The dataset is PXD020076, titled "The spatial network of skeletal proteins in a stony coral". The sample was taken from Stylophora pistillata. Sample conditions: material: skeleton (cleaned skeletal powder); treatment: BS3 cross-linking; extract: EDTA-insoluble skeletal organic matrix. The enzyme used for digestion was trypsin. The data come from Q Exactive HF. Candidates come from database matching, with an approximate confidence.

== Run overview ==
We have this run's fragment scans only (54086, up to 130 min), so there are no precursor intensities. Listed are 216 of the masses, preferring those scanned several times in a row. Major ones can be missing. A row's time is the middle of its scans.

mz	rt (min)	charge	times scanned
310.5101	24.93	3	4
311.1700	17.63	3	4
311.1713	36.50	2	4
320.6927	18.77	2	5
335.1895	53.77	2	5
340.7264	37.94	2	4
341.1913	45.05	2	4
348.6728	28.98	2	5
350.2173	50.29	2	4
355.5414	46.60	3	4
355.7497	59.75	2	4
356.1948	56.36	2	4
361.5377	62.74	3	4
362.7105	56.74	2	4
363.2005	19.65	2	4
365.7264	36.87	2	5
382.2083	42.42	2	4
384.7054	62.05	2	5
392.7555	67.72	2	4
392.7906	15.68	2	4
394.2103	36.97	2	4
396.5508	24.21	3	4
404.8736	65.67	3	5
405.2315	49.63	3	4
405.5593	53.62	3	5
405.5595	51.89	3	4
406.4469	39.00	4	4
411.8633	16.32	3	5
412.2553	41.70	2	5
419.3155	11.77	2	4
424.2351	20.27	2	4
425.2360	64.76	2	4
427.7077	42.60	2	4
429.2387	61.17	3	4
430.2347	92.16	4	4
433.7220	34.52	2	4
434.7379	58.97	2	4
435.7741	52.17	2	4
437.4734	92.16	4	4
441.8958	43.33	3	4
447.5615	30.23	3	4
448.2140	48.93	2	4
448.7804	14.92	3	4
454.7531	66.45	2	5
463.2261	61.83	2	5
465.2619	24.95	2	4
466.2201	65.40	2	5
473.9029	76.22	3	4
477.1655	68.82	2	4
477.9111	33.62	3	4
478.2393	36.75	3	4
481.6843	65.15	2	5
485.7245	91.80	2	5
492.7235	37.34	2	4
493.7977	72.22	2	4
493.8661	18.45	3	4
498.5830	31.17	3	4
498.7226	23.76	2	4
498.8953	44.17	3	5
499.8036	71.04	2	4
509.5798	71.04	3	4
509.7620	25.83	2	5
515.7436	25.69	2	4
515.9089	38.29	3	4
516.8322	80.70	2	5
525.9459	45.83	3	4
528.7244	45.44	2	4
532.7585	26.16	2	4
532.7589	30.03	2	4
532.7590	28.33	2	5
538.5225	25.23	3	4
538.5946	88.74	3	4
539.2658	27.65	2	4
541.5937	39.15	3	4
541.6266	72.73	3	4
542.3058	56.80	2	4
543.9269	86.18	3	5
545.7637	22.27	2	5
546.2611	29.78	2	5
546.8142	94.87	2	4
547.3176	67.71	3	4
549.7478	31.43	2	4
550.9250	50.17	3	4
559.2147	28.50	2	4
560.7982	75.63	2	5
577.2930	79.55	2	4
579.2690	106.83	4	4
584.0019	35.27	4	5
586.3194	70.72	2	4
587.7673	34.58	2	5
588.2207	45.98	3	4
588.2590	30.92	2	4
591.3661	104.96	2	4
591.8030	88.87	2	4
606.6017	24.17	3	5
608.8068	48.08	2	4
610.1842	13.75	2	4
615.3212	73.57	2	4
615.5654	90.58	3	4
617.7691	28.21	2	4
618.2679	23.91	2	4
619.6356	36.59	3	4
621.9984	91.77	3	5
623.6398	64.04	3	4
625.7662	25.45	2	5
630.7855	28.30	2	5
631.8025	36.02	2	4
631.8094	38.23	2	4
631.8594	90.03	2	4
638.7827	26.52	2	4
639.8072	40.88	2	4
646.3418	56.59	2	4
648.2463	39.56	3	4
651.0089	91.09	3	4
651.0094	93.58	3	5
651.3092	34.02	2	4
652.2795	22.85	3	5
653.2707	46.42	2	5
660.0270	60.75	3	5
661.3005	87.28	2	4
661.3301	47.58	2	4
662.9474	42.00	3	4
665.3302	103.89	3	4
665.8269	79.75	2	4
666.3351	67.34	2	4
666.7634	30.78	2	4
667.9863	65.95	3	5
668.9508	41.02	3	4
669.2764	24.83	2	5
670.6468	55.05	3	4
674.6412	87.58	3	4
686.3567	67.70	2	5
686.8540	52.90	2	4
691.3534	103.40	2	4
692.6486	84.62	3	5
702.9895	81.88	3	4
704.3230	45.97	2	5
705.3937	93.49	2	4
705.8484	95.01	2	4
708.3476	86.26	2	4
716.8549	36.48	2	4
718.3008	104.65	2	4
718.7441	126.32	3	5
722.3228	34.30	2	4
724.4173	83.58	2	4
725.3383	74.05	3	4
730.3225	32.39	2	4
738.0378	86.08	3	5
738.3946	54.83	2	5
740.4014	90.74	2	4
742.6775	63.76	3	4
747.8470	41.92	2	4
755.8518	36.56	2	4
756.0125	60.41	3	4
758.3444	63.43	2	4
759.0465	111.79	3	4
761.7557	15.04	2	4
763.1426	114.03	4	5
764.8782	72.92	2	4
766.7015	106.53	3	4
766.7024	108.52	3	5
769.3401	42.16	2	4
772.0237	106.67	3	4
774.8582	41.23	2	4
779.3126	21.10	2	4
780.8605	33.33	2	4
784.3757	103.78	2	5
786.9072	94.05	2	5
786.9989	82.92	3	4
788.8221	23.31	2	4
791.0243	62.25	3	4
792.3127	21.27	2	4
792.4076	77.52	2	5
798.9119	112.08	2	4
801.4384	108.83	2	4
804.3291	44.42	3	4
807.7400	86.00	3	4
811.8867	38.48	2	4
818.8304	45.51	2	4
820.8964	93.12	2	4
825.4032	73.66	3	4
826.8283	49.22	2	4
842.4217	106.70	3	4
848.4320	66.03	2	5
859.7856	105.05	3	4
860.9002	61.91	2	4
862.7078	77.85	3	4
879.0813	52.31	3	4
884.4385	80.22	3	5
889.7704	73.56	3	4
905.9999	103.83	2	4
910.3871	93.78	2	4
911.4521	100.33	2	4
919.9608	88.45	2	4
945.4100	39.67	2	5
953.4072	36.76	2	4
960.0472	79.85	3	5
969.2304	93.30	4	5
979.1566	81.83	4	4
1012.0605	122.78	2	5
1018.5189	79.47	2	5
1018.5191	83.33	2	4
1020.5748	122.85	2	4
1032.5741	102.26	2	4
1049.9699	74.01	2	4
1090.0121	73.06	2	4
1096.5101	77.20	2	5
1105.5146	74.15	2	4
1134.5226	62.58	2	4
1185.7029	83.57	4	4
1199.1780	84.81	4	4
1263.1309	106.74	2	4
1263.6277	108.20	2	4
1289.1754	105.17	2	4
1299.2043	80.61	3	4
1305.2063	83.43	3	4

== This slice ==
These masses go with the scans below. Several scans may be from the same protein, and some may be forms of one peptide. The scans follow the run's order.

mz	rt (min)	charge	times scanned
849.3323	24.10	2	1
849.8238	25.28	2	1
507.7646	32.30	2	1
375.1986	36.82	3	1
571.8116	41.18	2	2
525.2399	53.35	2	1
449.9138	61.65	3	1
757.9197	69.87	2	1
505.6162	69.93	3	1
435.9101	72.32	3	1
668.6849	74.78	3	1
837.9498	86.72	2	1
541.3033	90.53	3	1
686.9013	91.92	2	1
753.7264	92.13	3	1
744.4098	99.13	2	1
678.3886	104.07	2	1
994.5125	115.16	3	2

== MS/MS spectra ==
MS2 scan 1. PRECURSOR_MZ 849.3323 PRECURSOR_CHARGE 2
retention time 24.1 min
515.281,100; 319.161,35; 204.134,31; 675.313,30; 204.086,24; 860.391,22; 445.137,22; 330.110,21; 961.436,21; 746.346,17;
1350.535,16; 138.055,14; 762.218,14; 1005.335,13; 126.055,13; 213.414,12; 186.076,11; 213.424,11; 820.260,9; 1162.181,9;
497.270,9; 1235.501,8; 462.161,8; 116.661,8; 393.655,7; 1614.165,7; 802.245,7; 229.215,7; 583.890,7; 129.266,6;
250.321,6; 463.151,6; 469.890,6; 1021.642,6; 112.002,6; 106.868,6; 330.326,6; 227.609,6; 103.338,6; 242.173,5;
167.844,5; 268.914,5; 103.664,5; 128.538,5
Sequence: EAM[+15.9949]DC[+57.0215]NTNAC[+57.0215]PVDGK - 0.99
From: Hemicentin-1 (HMCN1, A0A2B4SHB7)
Annotation:
y2	204.13
y3	319.16
b3-H2O	330.11
b4-H2O	445.14
b4	463.15
y5-H2O	497.27
y5	515.28
y6	675.31
y7	746.35
b7-H2O	820.26
y8	860.39
y9	961.44
b9-H2O	1005.34
y11	1235.50
y12	1350.54

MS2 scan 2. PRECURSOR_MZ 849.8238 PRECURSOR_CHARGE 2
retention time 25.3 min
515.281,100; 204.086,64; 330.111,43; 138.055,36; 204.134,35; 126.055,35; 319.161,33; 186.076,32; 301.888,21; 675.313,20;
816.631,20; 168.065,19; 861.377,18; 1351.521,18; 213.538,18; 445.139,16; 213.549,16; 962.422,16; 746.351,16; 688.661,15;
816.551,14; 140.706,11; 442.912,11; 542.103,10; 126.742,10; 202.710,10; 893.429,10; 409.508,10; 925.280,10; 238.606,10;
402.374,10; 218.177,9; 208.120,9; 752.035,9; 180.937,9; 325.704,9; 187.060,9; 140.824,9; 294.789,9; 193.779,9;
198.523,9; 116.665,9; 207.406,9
Relative to scan 1, the neutral mass is about 0.98 Da heavier. Shared peaks include scan 1's y2, y3, y5, y6 and y7. Moved by the same mass: that scan's y8 to 861.38, y9 to 962.42, y12 to 1351.52.
Sequence: EAM[+15.9949]DC[+57.0215]NTN[+0.9840]AC[+57.0215]PVDGK - 0.99
From: Hemicentin-1 (HMCN1, A0A2B4SHB7)
Annotation:
y2	204.13
y3	319.16
b3-H2O	330.11
b4-H2O	445.14
y5	515.28
y6	675.31
y7	746.35
y8	861.38
y9	962.42
y12	1351.52

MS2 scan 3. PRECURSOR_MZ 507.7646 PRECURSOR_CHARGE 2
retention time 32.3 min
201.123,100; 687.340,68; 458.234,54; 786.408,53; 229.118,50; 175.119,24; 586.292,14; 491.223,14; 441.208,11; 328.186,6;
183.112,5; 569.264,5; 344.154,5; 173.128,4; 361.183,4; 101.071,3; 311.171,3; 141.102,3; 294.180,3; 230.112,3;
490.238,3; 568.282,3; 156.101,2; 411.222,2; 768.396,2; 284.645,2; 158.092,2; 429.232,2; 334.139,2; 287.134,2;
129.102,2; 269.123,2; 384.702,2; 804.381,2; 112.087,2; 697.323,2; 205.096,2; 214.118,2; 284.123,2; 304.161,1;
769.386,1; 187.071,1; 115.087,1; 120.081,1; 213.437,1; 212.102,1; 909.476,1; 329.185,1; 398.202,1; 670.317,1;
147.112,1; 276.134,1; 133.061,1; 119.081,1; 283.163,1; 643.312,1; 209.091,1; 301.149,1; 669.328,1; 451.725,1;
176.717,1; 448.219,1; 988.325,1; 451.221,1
Sequence: DIVTQPGER - 0.99
From: Sortilin-related receptor (SORL1, A0A2B4RNG0)
Annotation:
imm Q	101.07
imm R-NH3	112.09
y1-NH3	158.09
y1	175.12
int GE	187.07
a2	201.12
int TQ-H2O	212.10
b2	229.12
int TQ	230.11
int PGE	284.12
y5-H2O²⁺	284.65
y2-NH3	287.13
y2	304.16
b3	328.19
y3-NH3	344.15
y3	361.18
y7-H2O²⁺	384.70
b4-H2O	411.22
b4	429.23
y4-NH3	441.21
y4	458.23
y5-H2O	568.28
y5-NH3	569.26
y5	586.29
y6-H2O	669.33
y6-NH3	670.32
y6	687.34
y7-H2O	768.40
y7-NH3	769.39
y7	786.41

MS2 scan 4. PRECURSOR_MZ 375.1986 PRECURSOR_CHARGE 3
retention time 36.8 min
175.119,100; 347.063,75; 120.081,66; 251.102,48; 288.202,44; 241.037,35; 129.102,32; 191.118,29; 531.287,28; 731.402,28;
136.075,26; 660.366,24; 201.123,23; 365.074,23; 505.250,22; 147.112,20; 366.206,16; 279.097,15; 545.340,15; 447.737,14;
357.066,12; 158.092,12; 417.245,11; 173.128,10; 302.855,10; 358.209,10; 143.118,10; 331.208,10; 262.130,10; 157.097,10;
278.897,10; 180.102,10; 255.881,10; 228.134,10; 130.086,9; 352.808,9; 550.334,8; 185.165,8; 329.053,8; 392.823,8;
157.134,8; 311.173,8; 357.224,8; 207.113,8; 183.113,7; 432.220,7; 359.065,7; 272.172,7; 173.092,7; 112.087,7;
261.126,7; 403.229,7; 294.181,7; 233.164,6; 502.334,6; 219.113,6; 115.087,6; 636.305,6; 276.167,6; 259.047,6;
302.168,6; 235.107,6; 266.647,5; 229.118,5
Sequence: IDYADKELR picked at isotope +1 - 0.99
From: Alpha-mannosidase (MAN2B1, A0A2B4SBE9)
Annotation:
imm R-NH3	112.09
imm Y	136.08
y1-NH3	158.09
y1	175.12
a2	201.12
b2	229.12
y2	288.20
y6²⁺	366.21
y3	417.25
y7²⁺	447.74
y8²⁺	505.25
y4	545.34
y5	660.37
y6	731.40

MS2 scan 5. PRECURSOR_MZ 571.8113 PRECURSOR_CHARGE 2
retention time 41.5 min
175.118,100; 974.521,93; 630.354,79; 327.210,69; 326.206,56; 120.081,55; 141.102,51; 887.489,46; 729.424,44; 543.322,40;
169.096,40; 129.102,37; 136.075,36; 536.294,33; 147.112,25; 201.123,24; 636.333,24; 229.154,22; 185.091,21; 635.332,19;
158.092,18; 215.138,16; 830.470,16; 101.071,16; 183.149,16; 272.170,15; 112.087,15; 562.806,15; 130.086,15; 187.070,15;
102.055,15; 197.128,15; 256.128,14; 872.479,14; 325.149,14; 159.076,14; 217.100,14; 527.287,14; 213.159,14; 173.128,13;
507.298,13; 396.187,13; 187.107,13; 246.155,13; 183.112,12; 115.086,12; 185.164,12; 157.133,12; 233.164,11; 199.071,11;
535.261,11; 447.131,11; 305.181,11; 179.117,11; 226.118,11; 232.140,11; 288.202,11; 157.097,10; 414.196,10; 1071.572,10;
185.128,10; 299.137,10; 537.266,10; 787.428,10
Sequence: APSGTVSPLTGR - 0.99
From: Proprotein convertase subtilisin/kexin type 6 (PCSK6, A0A2B4RVV2)
Annotation:
imm R-NH3	112.09
a2	141.10
int PS-CO	157.10
y1-NH3	158.09
int GT	159.08
b2	169.10
int TV-CO	173.13
y1	175.12
int TV-H2O	183.11
int PS	185.09
int VS	187.11
int LT-H2O	197.13
int TV	201.12
int LT	215.14
y2	232.14
b3	256.13
b5-H2O	396.19
b5	414.20
y11-H2O²⁺	527.29
y11²⁺	536.29
y5	543.32
p-H2O²⁺	562.81
y6	630.35
y7	729.42
y8	830.47
y9	887.49
y10	974.52
y11	1071.57

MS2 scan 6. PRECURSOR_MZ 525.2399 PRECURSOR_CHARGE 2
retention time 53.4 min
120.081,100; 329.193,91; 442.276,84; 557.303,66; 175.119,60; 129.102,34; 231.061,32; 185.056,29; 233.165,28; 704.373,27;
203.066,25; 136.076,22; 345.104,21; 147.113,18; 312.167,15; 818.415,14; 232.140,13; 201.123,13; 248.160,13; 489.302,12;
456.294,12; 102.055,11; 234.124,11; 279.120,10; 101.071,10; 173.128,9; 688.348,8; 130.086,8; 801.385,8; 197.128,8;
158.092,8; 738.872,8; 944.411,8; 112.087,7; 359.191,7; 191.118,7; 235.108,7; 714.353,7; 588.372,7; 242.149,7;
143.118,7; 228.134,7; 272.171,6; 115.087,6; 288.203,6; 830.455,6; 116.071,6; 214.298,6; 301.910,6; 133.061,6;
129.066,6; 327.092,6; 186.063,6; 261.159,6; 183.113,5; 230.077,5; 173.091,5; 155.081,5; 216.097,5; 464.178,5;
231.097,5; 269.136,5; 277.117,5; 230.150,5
Sequence: DDNFDLPGR picked at isotope +1 - 0.99
From: Renin receptor (ATP6AP2, A0A2B4RYV7)
Annotation:
imm R-NH3	112.09
imm F	120.08
int PG	155.08
y1-NH3	158.09
y1	175.12
a2	203.07
int DN	230.08
b2	231.06
y2	232.14
y3-NH3	312.17
b3-H2O	327.09
y3	329.19
b3	345.10
y4	442.28
y5	557.30
y6	704.37
y7-NH3	801.39
y7	818.42

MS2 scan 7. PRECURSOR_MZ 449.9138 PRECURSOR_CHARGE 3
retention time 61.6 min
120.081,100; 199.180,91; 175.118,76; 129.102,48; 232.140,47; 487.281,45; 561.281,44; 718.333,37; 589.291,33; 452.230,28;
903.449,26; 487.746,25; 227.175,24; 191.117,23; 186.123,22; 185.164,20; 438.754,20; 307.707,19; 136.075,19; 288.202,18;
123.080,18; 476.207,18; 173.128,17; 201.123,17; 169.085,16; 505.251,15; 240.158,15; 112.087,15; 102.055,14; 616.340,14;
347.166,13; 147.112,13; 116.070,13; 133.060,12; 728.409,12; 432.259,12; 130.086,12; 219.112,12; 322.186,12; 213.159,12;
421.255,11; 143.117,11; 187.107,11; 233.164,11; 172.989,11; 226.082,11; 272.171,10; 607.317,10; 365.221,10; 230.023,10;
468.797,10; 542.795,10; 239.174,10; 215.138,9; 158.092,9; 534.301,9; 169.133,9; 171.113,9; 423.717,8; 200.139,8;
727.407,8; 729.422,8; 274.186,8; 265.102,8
Sequence: LIFAGKQ[+0.9840]LEDGR - 0.99
From: Polyubiquitin-C (Ubc, A0A2B4S377)
Annotation:
imm E	102.06
imm R-NH3	112.09
imm F	120.08
y1-NH3	158.09
y1	175.12
int GK	186.12
int FA-CO	191.12
a2	199.18
int FA	219.11
b2	227.18
y2	232.14
y3	347.17
y7²⁺	423.72
y8²⁺	452.23
y4	476.21
y9²⁺	487.75
y10²⁺	561.28
y5	589.29
y6	718.33
y8	903.45

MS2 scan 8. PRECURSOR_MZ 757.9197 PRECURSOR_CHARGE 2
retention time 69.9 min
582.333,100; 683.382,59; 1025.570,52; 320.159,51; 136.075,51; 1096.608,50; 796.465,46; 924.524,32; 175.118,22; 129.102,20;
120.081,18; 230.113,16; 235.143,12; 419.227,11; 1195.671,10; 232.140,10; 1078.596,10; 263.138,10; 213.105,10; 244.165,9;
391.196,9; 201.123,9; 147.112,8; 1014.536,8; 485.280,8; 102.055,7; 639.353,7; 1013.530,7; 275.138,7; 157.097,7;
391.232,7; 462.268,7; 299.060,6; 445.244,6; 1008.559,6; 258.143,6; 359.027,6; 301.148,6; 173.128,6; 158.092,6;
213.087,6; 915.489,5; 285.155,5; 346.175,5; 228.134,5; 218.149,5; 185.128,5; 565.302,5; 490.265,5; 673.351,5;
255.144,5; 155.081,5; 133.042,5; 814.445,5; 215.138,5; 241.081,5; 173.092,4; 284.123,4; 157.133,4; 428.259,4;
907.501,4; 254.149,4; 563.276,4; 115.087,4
Sequence: GVYVATQLTPGPVGR - 0.99
From: Sortilin-related receptor (SORL1, A0A2B4RNG0)
Annotation:
a2	129.10
imm Y	136.08
int PG	155.08
b2	157.10
y1-NH3	158.09
int AT	173.09
y1	175.12
int LT	215.14
int TQ	230.11
y2	232.14
int VY-CO	235.14
int GPV	254.15
int VY	263.14
int ATQ	301.15
b3	320.16
a4	391.23
b4	419.23
y4	428.26
a5	462.27
y5	485.28
b5	490.27
y6-NH3	565.30
y6	582.33
y7	683.38
y8	796.47
b8-H2O	814.45
y9-NH3	907.50
b9-H2O	915.49
y9	924.52
b10-NH3	1013.53
b10-NH3 isotope	1014.54
y10	1025.57
y11-H2O	1078.60
y11	1096.61
y12	1195.67

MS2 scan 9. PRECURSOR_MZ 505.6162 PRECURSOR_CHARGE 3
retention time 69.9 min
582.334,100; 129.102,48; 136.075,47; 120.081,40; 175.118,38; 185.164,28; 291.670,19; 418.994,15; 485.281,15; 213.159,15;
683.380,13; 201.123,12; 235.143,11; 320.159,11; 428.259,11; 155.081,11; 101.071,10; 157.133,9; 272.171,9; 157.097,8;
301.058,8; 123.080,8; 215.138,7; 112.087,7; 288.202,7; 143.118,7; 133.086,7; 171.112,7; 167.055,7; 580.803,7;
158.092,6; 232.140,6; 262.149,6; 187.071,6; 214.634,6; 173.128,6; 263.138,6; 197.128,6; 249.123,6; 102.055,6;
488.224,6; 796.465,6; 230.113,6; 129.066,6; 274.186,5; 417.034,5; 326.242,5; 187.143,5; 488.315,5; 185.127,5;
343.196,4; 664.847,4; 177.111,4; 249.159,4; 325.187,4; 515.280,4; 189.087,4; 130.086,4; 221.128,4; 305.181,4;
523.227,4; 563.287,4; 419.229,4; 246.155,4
Same neutral mass as scan 8, at another charge and at about the same time. Recurring here: that scan's b4, y1, y2, y4, y5, y6, y7 and y8.
Sequence: GVYVATQLTPGPVGR - 0.99
From: Sortilin-related receptor (SORL1, A0A2B4RNG0)
Annotation:
imm Q	101.07
imm R-NH3	112.09
a2	129.10
imm Y	136.08
int VA-CO	143.12
int PG	155.08
b2	157.10
y1-NH3	158.09
int VA	171.11
y1	175.12
int LT-CO	187.14
int PV	197.13
y4²⁺	214.63
int LT	215.14
int TQ	230.11
y2	232.14
int VY-CO	235.14
int VY	263.14
y6²⁺	291.67
b3	320.16
int TQL-H2O	325.19
int TQL	343.20
b4	419.23
y4	428.26
y5	485.28
y6	582.33
y7	683.38
y8	796.47

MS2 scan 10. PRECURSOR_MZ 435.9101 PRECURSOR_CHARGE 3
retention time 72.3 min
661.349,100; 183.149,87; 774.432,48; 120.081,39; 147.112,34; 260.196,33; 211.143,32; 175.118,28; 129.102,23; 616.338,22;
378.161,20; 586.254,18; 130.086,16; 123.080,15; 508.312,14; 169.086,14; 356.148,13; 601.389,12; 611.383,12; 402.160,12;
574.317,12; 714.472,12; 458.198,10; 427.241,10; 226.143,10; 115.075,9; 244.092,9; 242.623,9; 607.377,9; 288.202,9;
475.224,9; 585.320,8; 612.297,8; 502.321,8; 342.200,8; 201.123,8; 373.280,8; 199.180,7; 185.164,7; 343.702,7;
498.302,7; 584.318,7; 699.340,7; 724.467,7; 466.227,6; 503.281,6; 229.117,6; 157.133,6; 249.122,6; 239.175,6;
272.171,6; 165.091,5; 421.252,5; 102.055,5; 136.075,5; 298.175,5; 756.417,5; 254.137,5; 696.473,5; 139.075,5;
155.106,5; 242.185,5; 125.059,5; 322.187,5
Sequence: unassigned

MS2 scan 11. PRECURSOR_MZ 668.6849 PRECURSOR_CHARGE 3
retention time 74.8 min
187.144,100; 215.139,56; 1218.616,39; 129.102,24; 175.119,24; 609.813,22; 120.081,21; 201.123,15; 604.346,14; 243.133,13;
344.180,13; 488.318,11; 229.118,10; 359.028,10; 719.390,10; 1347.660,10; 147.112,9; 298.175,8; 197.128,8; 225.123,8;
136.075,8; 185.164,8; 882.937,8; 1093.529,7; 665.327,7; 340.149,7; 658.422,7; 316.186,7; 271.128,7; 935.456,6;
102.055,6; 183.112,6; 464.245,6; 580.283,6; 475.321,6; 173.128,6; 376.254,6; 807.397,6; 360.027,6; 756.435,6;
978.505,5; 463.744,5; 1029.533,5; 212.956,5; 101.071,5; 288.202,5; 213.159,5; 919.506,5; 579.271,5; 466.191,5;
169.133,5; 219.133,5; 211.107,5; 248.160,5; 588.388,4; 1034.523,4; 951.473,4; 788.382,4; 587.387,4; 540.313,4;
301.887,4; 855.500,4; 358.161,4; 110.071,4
Sequence: TITLEVEPSDSIEN[+0.9840]VKTK - 0.98
From: Polyubiquitin-C (Ubc, A0A2B4S377)
Annotation:
imm E	102.06
y1-H2O	129.10
y1	147.11
int SI-CO	173.13
int SI-H2O	183.11
a2	187.14
b2-H2O	197.13
int SI	201.12
int EV-H2O	211.11
b2	215.14
int LE-H2O	225.12
int EV	229.12
int LE	243.13
y2	248.16
b3-H2O	298.18
b3	316.19
int EVE-H2O	340.15
int TLE	344.18
int EVE	358.16
y3	376.25
y4	475.32
y11²⁺	609.81
y12-H2O²⁺	665.33
y6	719.39
y14²⁺	788.38
y8	919.51
y9	1034.52
y11	1218.62
y12	1347.66

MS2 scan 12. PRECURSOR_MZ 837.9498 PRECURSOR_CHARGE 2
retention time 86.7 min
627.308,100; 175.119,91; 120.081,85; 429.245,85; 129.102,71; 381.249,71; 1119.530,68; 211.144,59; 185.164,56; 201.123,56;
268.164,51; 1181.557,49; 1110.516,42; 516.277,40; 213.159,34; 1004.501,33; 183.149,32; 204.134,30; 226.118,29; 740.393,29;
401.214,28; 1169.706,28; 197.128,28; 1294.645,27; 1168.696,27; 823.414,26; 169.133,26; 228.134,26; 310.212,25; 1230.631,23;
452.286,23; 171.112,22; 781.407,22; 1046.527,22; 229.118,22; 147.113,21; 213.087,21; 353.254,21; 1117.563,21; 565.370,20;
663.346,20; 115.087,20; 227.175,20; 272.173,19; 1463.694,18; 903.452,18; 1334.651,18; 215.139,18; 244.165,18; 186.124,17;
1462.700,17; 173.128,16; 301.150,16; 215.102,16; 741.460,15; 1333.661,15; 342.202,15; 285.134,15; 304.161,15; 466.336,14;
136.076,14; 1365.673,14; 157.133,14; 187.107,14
Sequence: LPVALASM[+15.9949]NVFSPQGK - 0.99
From: Alpha-mannosidase (MAN2B1, A0A2B4SBE9)
Annotation:
imm F	120.08
y1-H2O	129.10
y1	147.11
a2	183.15
y2-H2O	186.12
y2-NH3	187.11
y2	204.13
b2	211.14
int PVA	268.16
b3	310.21
a4	353.25
b4	381.25
y4	429.25
int PVALA	452.29
y5	516.28
b6	565.37
y6	663.35
y15²⁺	781.41
y10-CH4SO	1046.53
y10	1110.52
y11-CH4SO	1117.56
y11	1181.56
y12	1294.65
y13	1365.67

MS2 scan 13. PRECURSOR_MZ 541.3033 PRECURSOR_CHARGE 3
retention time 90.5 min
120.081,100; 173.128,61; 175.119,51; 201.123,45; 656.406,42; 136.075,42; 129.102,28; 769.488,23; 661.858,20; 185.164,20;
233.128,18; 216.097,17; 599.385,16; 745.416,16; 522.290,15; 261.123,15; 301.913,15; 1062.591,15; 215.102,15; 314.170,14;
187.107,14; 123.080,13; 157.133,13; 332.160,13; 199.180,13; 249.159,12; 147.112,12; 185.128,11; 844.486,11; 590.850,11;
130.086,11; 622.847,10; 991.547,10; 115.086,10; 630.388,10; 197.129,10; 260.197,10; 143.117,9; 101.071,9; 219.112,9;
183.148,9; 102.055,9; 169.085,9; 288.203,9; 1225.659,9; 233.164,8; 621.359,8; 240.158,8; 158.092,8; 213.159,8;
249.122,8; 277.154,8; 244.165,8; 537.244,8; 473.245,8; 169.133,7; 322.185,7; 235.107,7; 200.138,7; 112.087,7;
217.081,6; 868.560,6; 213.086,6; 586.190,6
Sequence: TVVPYAFVDVDRIK - 0.99
From: Sortilin-related receptor (SORL1, A0A2B4RNG0)
Annotation:
imm R-NH3	112.09
imm F	120.08
y1-H2O	129.10
y1-NH3	130.09
imm Y	136.08
y1	147.11
a2	173.13
y3-NH3²⁺	200.14
b2	201.12
y2	260.20
int VDV	314.17
int PYA	332.16
y5	630.39
y11²⁺	661.86
y6	745.42
y7	844.49
y8	991.55
y9	1062.59
y10	1225.66

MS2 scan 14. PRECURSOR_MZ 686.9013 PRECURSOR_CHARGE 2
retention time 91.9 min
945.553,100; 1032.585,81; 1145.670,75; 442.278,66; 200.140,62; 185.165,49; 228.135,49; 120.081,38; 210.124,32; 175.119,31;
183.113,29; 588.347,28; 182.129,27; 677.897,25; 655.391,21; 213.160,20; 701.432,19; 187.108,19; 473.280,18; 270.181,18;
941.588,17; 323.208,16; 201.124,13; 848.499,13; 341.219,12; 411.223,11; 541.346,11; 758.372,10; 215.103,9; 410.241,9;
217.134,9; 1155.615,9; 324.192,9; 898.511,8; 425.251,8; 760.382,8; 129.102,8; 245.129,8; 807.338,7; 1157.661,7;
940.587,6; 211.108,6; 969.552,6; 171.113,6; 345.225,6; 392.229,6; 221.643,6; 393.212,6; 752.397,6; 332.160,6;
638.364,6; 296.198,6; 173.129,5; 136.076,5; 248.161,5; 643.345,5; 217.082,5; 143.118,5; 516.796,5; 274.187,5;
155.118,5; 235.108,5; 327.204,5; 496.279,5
Sequence: QVISPFISQVVR - 0.99
From: Alpha-mannosidase (MAN2B1, A0A2B4SBE9)
Annotation:
imm F	120.08
int IS-CO	173.13
y1	175.12
int IS-H2O	183.11
int VI-CO	185.17
a2	200.14
int IS	201.12
b2-H2O	210.12
b2-NH3	211.11
int VI	213.16
int PF-CO	217.13
b2	228.14
int PF	245.13
y2	274.19
b3-H2O	323.21
b3-NH3	324.19
int QVV	327.20
int SPF	332.16
b3	341.22
b4-H2O	410.24
b4-NH3	411.22
y8²⁺	473.28
y9²⁺	516.80
y5	588.35
p-H2O²⁺	677.90
y6	701.43
y7	848.50
y8	945.55
y9	1032.59
y10	1145.67

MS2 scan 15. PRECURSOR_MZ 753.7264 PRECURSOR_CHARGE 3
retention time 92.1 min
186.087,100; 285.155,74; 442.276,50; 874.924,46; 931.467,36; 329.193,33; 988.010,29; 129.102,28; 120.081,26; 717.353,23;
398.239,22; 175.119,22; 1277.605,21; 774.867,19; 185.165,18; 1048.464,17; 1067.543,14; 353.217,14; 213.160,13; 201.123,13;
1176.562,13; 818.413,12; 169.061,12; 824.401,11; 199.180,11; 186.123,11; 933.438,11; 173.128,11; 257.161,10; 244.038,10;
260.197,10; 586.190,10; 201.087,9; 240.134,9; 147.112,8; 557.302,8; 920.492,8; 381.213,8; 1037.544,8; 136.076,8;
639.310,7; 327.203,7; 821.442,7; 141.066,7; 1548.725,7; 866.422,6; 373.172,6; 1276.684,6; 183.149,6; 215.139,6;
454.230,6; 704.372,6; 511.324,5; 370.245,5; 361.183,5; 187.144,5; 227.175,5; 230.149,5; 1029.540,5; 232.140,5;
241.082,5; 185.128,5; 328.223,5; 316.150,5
Sequence: ANVLITVDGVTKDDNFDLPGR - 0.99
From: Renin receptor (ATP6AP2, A0A2B4RYV7)
Annotation:
imm F	120.08
b2-NH3	169.06
int TV-CO	173.13
y1	175.12
int VL-CO	185.17
b2	186.09
int IT-CO	187.14
int LI-CO	199.18
int TV	201.12
int VL	213.16
int IT	215.14
int LI	227.18
int TK	230.15
y2	232.14
a3	257.16
b3	285.16
int TVD	316.15
int NVL	327.20
int LIT	328.22
y3	329.19
a4	370.25
int TVDG	373.17
b4-NH3	381.21
b4	398.24
y4	442.28
b5	511.32
y5	557.30
y11²⁺	639.31
y6	704.37
y13²⁺	717.35
y14²⁺	774.87
y7	818.41
y15²⁺	824.40
y16²⁺	874.92
y17²⁺	931.47
y8	933.44
y18²⁺	988.01
y19²⁺	1037.54
y9	1048.46
y10	1176.56
y11	1277.61
y14	1548.73

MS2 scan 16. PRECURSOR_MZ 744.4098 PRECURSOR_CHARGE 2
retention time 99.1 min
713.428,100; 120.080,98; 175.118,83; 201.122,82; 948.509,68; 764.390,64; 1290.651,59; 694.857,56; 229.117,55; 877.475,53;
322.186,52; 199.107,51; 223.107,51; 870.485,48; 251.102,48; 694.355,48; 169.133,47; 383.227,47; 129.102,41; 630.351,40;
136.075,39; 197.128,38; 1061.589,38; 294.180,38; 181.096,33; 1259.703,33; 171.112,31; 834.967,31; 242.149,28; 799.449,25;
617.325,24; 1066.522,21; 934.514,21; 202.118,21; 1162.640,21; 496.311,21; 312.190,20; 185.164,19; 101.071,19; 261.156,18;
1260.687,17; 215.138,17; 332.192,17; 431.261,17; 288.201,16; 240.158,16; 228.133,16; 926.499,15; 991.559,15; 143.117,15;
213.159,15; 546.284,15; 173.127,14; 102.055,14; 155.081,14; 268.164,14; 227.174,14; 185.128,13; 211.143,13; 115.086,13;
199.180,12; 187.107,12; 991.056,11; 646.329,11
Sequence: VEPTLAIFADVANK - 0.99
From: Sortilin-related receptor (SORL1, A0A2B4RNG0)
Annotation:
imm E	102.06
imm F	120.08
y1-H2O	129.10
a2	201.12
b2	229.12
y2	261.16
int PTL-H2O	294.18
int PTL	312.19
y3	332.19
int PTLA	383.23
y4	431.26
int PTLAI	496.31
y5	546.28
y6	617.33
y12²⁺	630.35
y7	764.39
y8	877.48
y9	948.51
y10	1061.59
y11	1162.64
y12	1259.70

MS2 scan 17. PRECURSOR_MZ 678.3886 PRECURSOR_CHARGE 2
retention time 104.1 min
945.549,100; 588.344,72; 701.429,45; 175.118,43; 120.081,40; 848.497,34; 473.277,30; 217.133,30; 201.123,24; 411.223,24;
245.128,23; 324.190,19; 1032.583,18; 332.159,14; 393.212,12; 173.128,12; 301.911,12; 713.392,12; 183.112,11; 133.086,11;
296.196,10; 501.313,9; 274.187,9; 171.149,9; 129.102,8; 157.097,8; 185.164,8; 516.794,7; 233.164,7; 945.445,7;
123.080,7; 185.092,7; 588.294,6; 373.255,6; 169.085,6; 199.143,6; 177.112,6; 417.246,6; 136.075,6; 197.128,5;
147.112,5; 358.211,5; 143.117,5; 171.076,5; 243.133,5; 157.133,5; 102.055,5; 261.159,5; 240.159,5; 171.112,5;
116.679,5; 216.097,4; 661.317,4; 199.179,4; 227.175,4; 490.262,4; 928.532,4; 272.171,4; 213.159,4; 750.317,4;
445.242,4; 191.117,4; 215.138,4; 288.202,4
Against scan 14, this peptide measures about 17.03 Da lighter. Recurring here: scan 14's y2, y5, y6, y7, y8, y8²⁺, y9 and y9²⁺. Moved by the same mass: scan 14's b3 to 324.19.
Sequence: [-17.0265]-QVISPFISQVVR - 0.99
From: Alpha-mannosidase (MAN2B1, A0A2B4SBE9)
Annotation:
imm F	120.08
int SP-CO	157.10
int VV-CO	171.15
int IS-CO	173.13
y1	175.12
a2	183.11
int SP	185.09
int VI-CO	185.16
int VV	199.14
int IS	201.12
int VI	213.16
int SQ	216.10
int PF-CO	217.13
int FI-CO	233.16
int PF	245.13
int FI	261.16
y2	274.19
a3	296.20
b3	324.19
int SPF	332.16
int PFI	358.21
y3	373.26
b4-H2O	393.21
b4	411.22
int ISPF	445.24
y8²⁺	473.28
b5-H2O	490.26
y4	501.31
y9²⁺	516.79
y5	588.34
y6	701.43
y7	848.50
y8	945.55
y9	1032.58

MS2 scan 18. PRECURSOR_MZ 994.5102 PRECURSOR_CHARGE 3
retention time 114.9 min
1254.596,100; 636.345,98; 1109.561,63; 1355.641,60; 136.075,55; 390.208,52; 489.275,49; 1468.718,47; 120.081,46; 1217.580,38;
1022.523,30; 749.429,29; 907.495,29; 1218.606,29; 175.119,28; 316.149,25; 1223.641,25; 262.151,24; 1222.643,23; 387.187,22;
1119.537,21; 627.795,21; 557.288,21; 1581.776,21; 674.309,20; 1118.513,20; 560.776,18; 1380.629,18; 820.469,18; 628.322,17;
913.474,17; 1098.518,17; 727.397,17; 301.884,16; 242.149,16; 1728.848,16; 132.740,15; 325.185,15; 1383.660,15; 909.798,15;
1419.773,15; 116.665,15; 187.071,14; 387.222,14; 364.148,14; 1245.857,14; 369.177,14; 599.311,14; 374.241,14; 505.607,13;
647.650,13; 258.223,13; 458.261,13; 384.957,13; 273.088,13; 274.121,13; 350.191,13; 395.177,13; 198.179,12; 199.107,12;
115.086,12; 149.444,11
Sequence: none found

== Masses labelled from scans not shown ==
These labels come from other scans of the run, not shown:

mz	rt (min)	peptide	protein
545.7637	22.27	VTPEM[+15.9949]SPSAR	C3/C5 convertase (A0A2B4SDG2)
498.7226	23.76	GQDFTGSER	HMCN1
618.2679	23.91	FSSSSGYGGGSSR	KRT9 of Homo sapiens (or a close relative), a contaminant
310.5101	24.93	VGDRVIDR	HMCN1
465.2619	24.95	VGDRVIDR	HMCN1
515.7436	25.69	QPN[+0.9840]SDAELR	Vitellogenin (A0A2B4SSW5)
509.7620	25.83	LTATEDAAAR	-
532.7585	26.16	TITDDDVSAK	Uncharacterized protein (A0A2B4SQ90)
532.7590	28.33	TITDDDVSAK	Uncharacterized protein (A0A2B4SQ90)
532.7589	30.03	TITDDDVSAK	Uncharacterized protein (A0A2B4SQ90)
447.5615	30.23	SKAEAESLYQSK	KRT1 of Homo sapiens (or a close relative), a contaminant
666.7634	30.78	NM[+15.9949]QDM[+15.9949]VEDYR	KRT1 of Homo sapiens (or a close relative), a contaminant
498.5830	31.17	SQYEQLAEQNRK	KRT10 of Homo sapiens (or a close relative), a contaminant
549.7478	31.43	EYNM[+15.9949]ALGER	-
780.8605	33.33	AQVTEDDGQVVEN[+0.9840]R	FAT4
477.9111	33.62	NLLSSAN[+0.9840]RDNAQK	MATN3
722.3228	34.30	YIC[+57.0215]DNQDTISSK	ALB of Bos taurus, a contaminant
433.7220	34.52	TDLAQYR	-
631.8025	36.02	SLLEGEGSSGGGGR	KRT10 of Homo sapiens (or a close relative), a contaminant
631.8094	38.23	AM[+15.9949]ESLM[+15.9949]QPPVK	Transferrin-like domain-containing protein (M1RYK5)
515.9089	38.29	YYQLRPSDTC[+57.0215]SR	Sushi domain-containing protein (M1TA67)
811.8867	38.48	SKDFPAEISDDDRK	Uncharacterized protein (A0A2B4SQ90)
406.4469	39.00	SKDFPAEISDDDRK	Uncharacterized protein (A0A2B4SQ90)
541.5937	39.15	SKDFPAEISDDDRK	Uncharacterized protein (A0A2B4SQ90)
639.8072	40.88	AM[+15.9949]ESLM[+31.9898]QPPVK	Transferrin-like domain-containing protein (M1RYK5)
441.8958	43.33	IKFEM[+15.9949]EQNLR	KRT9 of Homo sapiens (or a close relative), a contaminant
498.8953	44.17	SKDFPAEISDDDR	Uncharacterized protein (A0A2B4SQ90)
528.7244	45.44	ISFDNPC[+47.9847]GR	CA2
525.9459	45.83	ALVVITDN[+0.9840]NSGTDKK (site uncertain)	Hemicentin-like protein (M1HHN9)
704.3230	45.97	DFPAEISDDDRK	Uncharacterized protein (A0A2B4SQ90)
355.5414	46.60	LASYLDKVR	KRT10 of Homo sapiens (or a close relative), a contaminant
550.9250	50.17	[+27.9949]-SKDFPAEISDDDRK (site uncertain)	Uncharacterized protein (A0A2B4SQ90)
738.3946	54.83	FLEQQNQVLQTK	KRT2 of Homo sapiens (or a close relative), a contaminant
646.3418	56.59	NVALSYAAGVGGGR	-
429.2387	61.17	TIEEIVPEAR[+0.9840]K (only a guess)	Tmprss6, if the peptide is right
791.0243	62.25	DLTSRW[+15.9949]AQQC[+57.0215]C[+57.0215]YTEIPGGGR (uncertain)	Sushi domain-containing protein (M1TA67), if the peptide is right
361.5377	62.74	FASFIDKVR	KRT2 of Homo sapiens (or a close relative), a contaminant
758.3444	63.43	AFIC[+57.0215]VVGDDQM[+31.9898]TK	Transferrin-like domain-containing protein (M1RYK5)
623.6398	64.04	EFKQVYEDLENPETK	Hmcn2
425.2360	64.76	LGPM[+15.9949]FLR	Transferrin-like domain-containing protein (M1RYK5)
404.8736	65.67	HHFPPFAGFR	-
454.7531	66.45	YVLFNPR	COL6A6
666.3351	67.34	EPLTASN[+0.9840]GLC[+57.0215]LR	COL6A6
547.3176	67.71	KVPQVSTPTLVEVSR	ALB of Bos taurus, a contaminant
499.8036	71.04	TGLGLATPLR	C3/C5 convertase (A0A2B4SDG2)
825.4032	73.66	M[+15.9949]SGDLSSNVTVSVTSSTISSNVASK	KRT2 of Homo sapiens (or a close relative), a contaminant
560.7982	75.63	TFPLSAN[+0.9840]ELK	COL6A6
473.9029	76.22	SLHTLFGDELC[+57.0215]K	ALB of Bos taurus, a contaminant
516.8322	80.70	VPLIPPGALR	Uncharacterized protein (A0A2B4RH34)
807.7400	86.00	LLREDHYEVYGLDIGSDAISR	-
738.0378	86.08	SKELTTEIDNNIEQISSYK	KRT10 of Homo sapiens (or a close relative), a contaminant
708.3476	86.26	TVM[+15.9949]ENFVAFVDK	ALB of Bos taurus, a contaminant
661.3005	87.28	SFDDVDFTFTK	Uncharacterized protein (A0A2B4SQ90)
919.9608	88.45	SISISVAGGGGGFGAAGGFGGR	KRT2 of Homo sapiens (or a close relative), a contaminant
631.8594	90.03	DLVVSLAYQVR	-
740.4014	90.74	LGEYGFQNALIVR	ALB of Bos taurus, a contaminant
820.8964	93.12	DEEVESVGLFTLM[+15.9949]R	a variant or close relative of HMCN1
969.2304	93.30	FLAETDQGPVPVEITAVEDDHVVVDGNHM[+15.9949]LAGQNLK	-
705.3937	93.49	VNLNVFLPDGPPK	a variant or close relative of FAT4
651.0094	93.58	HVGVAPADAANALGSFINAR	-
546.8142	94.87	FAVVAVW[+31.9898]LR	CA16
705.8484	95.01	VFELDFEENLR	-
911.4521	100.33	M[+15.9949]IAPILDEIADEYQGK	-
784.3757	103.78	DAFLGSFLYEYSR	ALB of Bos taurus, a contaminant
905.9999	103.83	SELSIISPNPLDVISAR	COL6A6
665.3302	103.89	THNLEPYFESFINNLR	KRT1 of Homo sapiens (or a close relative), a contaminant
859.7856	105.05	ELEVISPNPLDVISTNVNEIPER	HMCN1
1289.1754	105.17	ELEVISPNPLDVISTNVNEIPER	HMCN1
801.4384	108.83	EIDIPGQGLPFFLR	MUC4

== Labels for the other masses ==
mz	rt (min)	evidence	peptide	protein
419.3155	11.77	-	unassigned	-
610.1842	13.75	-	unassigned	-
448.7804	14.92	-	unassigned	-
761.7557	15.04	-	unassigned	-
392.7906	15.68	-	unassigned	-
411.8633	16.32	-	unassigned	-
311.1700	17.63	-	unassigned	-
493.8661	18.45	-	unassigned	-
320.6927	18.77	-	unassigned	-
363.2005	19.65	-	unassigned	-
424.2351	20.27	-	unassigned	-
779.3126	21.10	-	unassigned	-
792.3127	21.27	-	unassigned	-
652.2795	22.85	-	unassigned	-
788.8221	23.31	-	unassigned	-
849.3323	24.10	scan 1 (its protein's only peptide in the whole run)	EAM[+15.9949]DC[+57.0215]NTNAC[+57.0215]PVDGK	HMCN1 (rests on one peptide)
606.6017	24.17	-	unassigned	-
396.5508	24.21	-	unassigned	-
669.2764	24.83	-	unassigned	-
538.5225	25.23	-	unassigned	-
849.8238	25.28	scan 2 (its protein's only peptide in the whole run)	EAM[+15.9949]DC[+57.0215]NTN[+0.9840]AC[+57.0215]PVDGK	HMCN1 (rests on one peptide)
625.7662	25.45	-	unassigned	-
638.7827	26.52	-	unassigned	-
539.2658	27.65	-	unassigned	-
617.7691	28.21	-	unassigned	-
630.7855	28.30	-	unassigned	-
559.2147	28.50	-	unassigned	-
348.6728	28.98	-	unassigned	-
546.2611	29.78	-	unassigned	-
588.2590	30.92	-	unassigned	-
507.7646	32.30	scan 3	DIVTQPGER	SORL1
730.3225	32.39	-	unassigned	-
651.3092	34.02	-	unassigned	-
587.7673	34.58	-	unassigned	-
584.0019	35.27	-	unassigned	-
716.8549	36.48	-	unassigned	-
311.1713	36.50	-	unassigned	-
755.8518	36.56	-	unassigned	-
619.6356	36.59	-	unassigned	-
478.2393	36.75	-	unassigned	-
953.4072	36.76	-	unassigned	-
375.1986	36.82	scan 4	IDYADKELR picked at isotope +1	MAN2B1
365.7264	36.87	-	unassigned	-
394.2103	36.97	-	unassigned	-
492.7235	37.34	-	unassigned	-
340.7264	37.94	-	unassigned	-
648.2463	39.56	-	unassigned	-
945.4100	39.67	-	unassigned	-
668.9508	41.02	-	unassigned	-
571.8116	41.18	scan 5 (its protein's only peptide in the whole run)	APSGTVSPLTGR	PCSK6 (rests on one peptide)
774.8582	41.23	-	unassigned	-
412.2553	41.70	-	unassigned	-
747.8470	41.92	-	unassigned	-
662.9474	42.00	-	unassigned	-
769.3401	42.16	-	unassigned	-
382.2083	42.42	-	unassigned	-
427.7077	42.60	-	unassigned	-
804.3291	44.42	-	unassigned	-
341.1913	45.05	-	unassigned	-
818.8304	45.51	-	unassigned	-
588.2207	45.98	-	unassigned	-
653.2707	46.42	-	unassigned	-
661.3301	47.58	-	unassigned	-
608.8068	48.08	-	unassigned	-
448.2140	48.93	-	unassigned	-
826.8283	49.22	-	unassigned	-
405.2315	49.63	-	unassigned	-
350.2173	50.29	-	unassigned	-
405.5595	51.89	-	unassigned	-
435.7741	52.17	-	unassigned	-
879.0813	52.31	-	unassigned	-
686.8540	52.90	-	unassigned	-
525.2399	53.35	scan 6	DDNFDLPGR picked at isotope +1	ATP6AP2
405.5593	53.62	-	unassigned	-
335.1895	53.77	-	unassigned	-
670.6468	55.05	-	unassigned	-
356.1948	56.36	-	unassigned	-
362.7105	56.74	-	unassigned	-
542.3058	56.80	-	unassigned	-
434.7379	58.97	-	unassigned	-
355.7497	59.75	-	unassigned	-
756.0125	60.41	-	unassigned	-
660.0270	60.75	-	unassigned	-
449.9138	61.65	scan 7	LIFAGKQ[+0.9840]LEDGR	Ubc
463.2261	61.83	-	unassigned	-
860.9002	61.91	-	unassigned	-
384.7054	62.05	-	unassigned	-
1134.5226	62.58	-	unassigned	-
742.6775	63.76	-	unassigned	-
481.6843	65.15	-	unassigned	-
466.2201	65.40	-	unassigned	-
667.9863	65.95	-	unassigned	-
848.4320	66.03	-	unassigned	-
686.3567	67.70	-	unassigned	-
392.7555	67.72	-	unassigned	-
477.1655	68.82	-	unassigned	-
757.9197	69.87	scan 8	GVYVATQLTPGPVGR	SORL1
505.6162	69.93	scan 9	GVYVATQLTPGPVGR	SORL1
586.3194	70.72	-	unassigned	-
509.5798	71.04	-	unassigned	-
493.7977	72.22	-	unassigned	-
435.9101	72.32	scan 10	unassigned	-
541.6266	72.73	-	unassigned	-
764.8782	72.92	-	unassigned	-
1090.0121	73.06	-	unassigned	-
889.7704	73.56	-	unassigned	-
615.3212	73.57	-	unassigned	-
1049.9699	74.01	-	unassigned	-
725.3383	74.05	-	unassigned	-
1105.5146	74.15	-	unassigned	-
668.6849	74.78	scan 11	TITLEVEPSDSIEN[+0.9840]VKTK	Ubc
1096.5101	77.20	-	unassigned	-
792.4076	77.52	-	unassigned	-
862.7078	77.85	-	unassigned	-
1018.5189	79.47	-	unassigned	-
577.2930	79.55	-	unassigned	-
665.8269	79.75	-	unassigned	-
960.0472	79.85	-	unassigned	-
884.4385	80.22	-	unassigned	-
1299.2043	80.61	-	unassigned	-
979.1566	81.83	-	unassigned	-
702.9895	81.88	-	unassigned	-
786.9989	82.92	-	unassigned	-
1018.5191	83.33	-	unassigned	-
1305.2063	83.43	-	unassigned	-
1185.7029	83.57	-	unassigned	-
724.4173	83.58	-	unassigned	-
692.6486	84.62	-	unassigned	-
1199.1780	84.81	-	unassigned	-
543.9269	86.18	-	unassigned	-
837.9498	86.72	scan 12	LPVALASM[+15.9949]NVFSPQGK	MAN2B1
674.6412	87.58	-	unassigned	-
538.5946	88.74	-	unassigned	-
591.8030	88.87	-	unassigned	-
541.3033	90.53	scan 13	TVVPYAFVDVDRIK	SORL1
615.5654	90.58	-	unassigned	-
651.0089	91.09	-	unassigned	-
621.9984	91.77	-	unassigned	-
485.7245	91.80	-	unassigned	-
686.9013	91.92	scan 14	QVISPFISQVVR	MAN2B1
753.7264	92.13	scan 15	ANVLITVDGVTKDDNFDLPGR	ATP6AP2
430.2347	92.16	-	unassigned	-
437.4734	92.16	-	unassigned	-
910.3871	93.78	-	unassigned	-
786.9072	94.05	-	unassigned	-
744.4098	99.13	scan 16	VEPTLAIFADVANK	SORL1
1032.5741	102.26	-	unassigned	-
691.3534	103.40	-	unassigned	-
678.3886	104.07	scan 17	[-17.0265]-QVISPFISQVVR	MAN2B1
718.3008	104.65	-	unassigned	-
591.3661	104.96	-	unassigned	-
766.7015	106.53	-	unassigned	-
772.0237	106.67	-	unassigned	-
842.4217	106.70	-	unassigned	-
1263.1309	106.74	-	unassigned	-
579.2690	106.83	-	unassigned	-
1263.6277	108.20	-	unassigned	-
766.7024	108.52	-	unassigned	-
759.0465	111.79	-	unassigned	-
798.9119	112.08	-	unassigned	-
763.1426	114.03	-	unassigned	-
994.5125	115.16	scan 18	unassigned	-
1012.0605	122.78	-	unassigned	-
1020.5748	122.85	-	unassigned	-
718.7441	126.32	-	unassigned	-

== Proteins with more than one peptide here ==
- Scans 3, 8, 9, 13 and 16: 4 peptides of Sortilin-related receptor (SORL1, A0A2B4RNG0). These scans cover residues 525-538, 760-773, 777-791 and 940-948 of its 1988 residues.
- Scans 4, 12, 14 and 17: 3 peptides of Alpha-mannosidase (MAN2B1, A0A2B4SBE9). These scans cover residues 193-201, 498-513 and 672-683 of its 1008 residues.
- Scans 6 and 15: 2 peptides of Renin receptor (ATP6AP2, A0A2B4RYV7). These scans cover residues 113-133 of its 447 residues.
- Scans 7 and 11: 2 peptides of Polyubiquitin-C (Ubc, A0A2B4S377). These scans cover residues 22-39 and 53-64 of its 543 residues.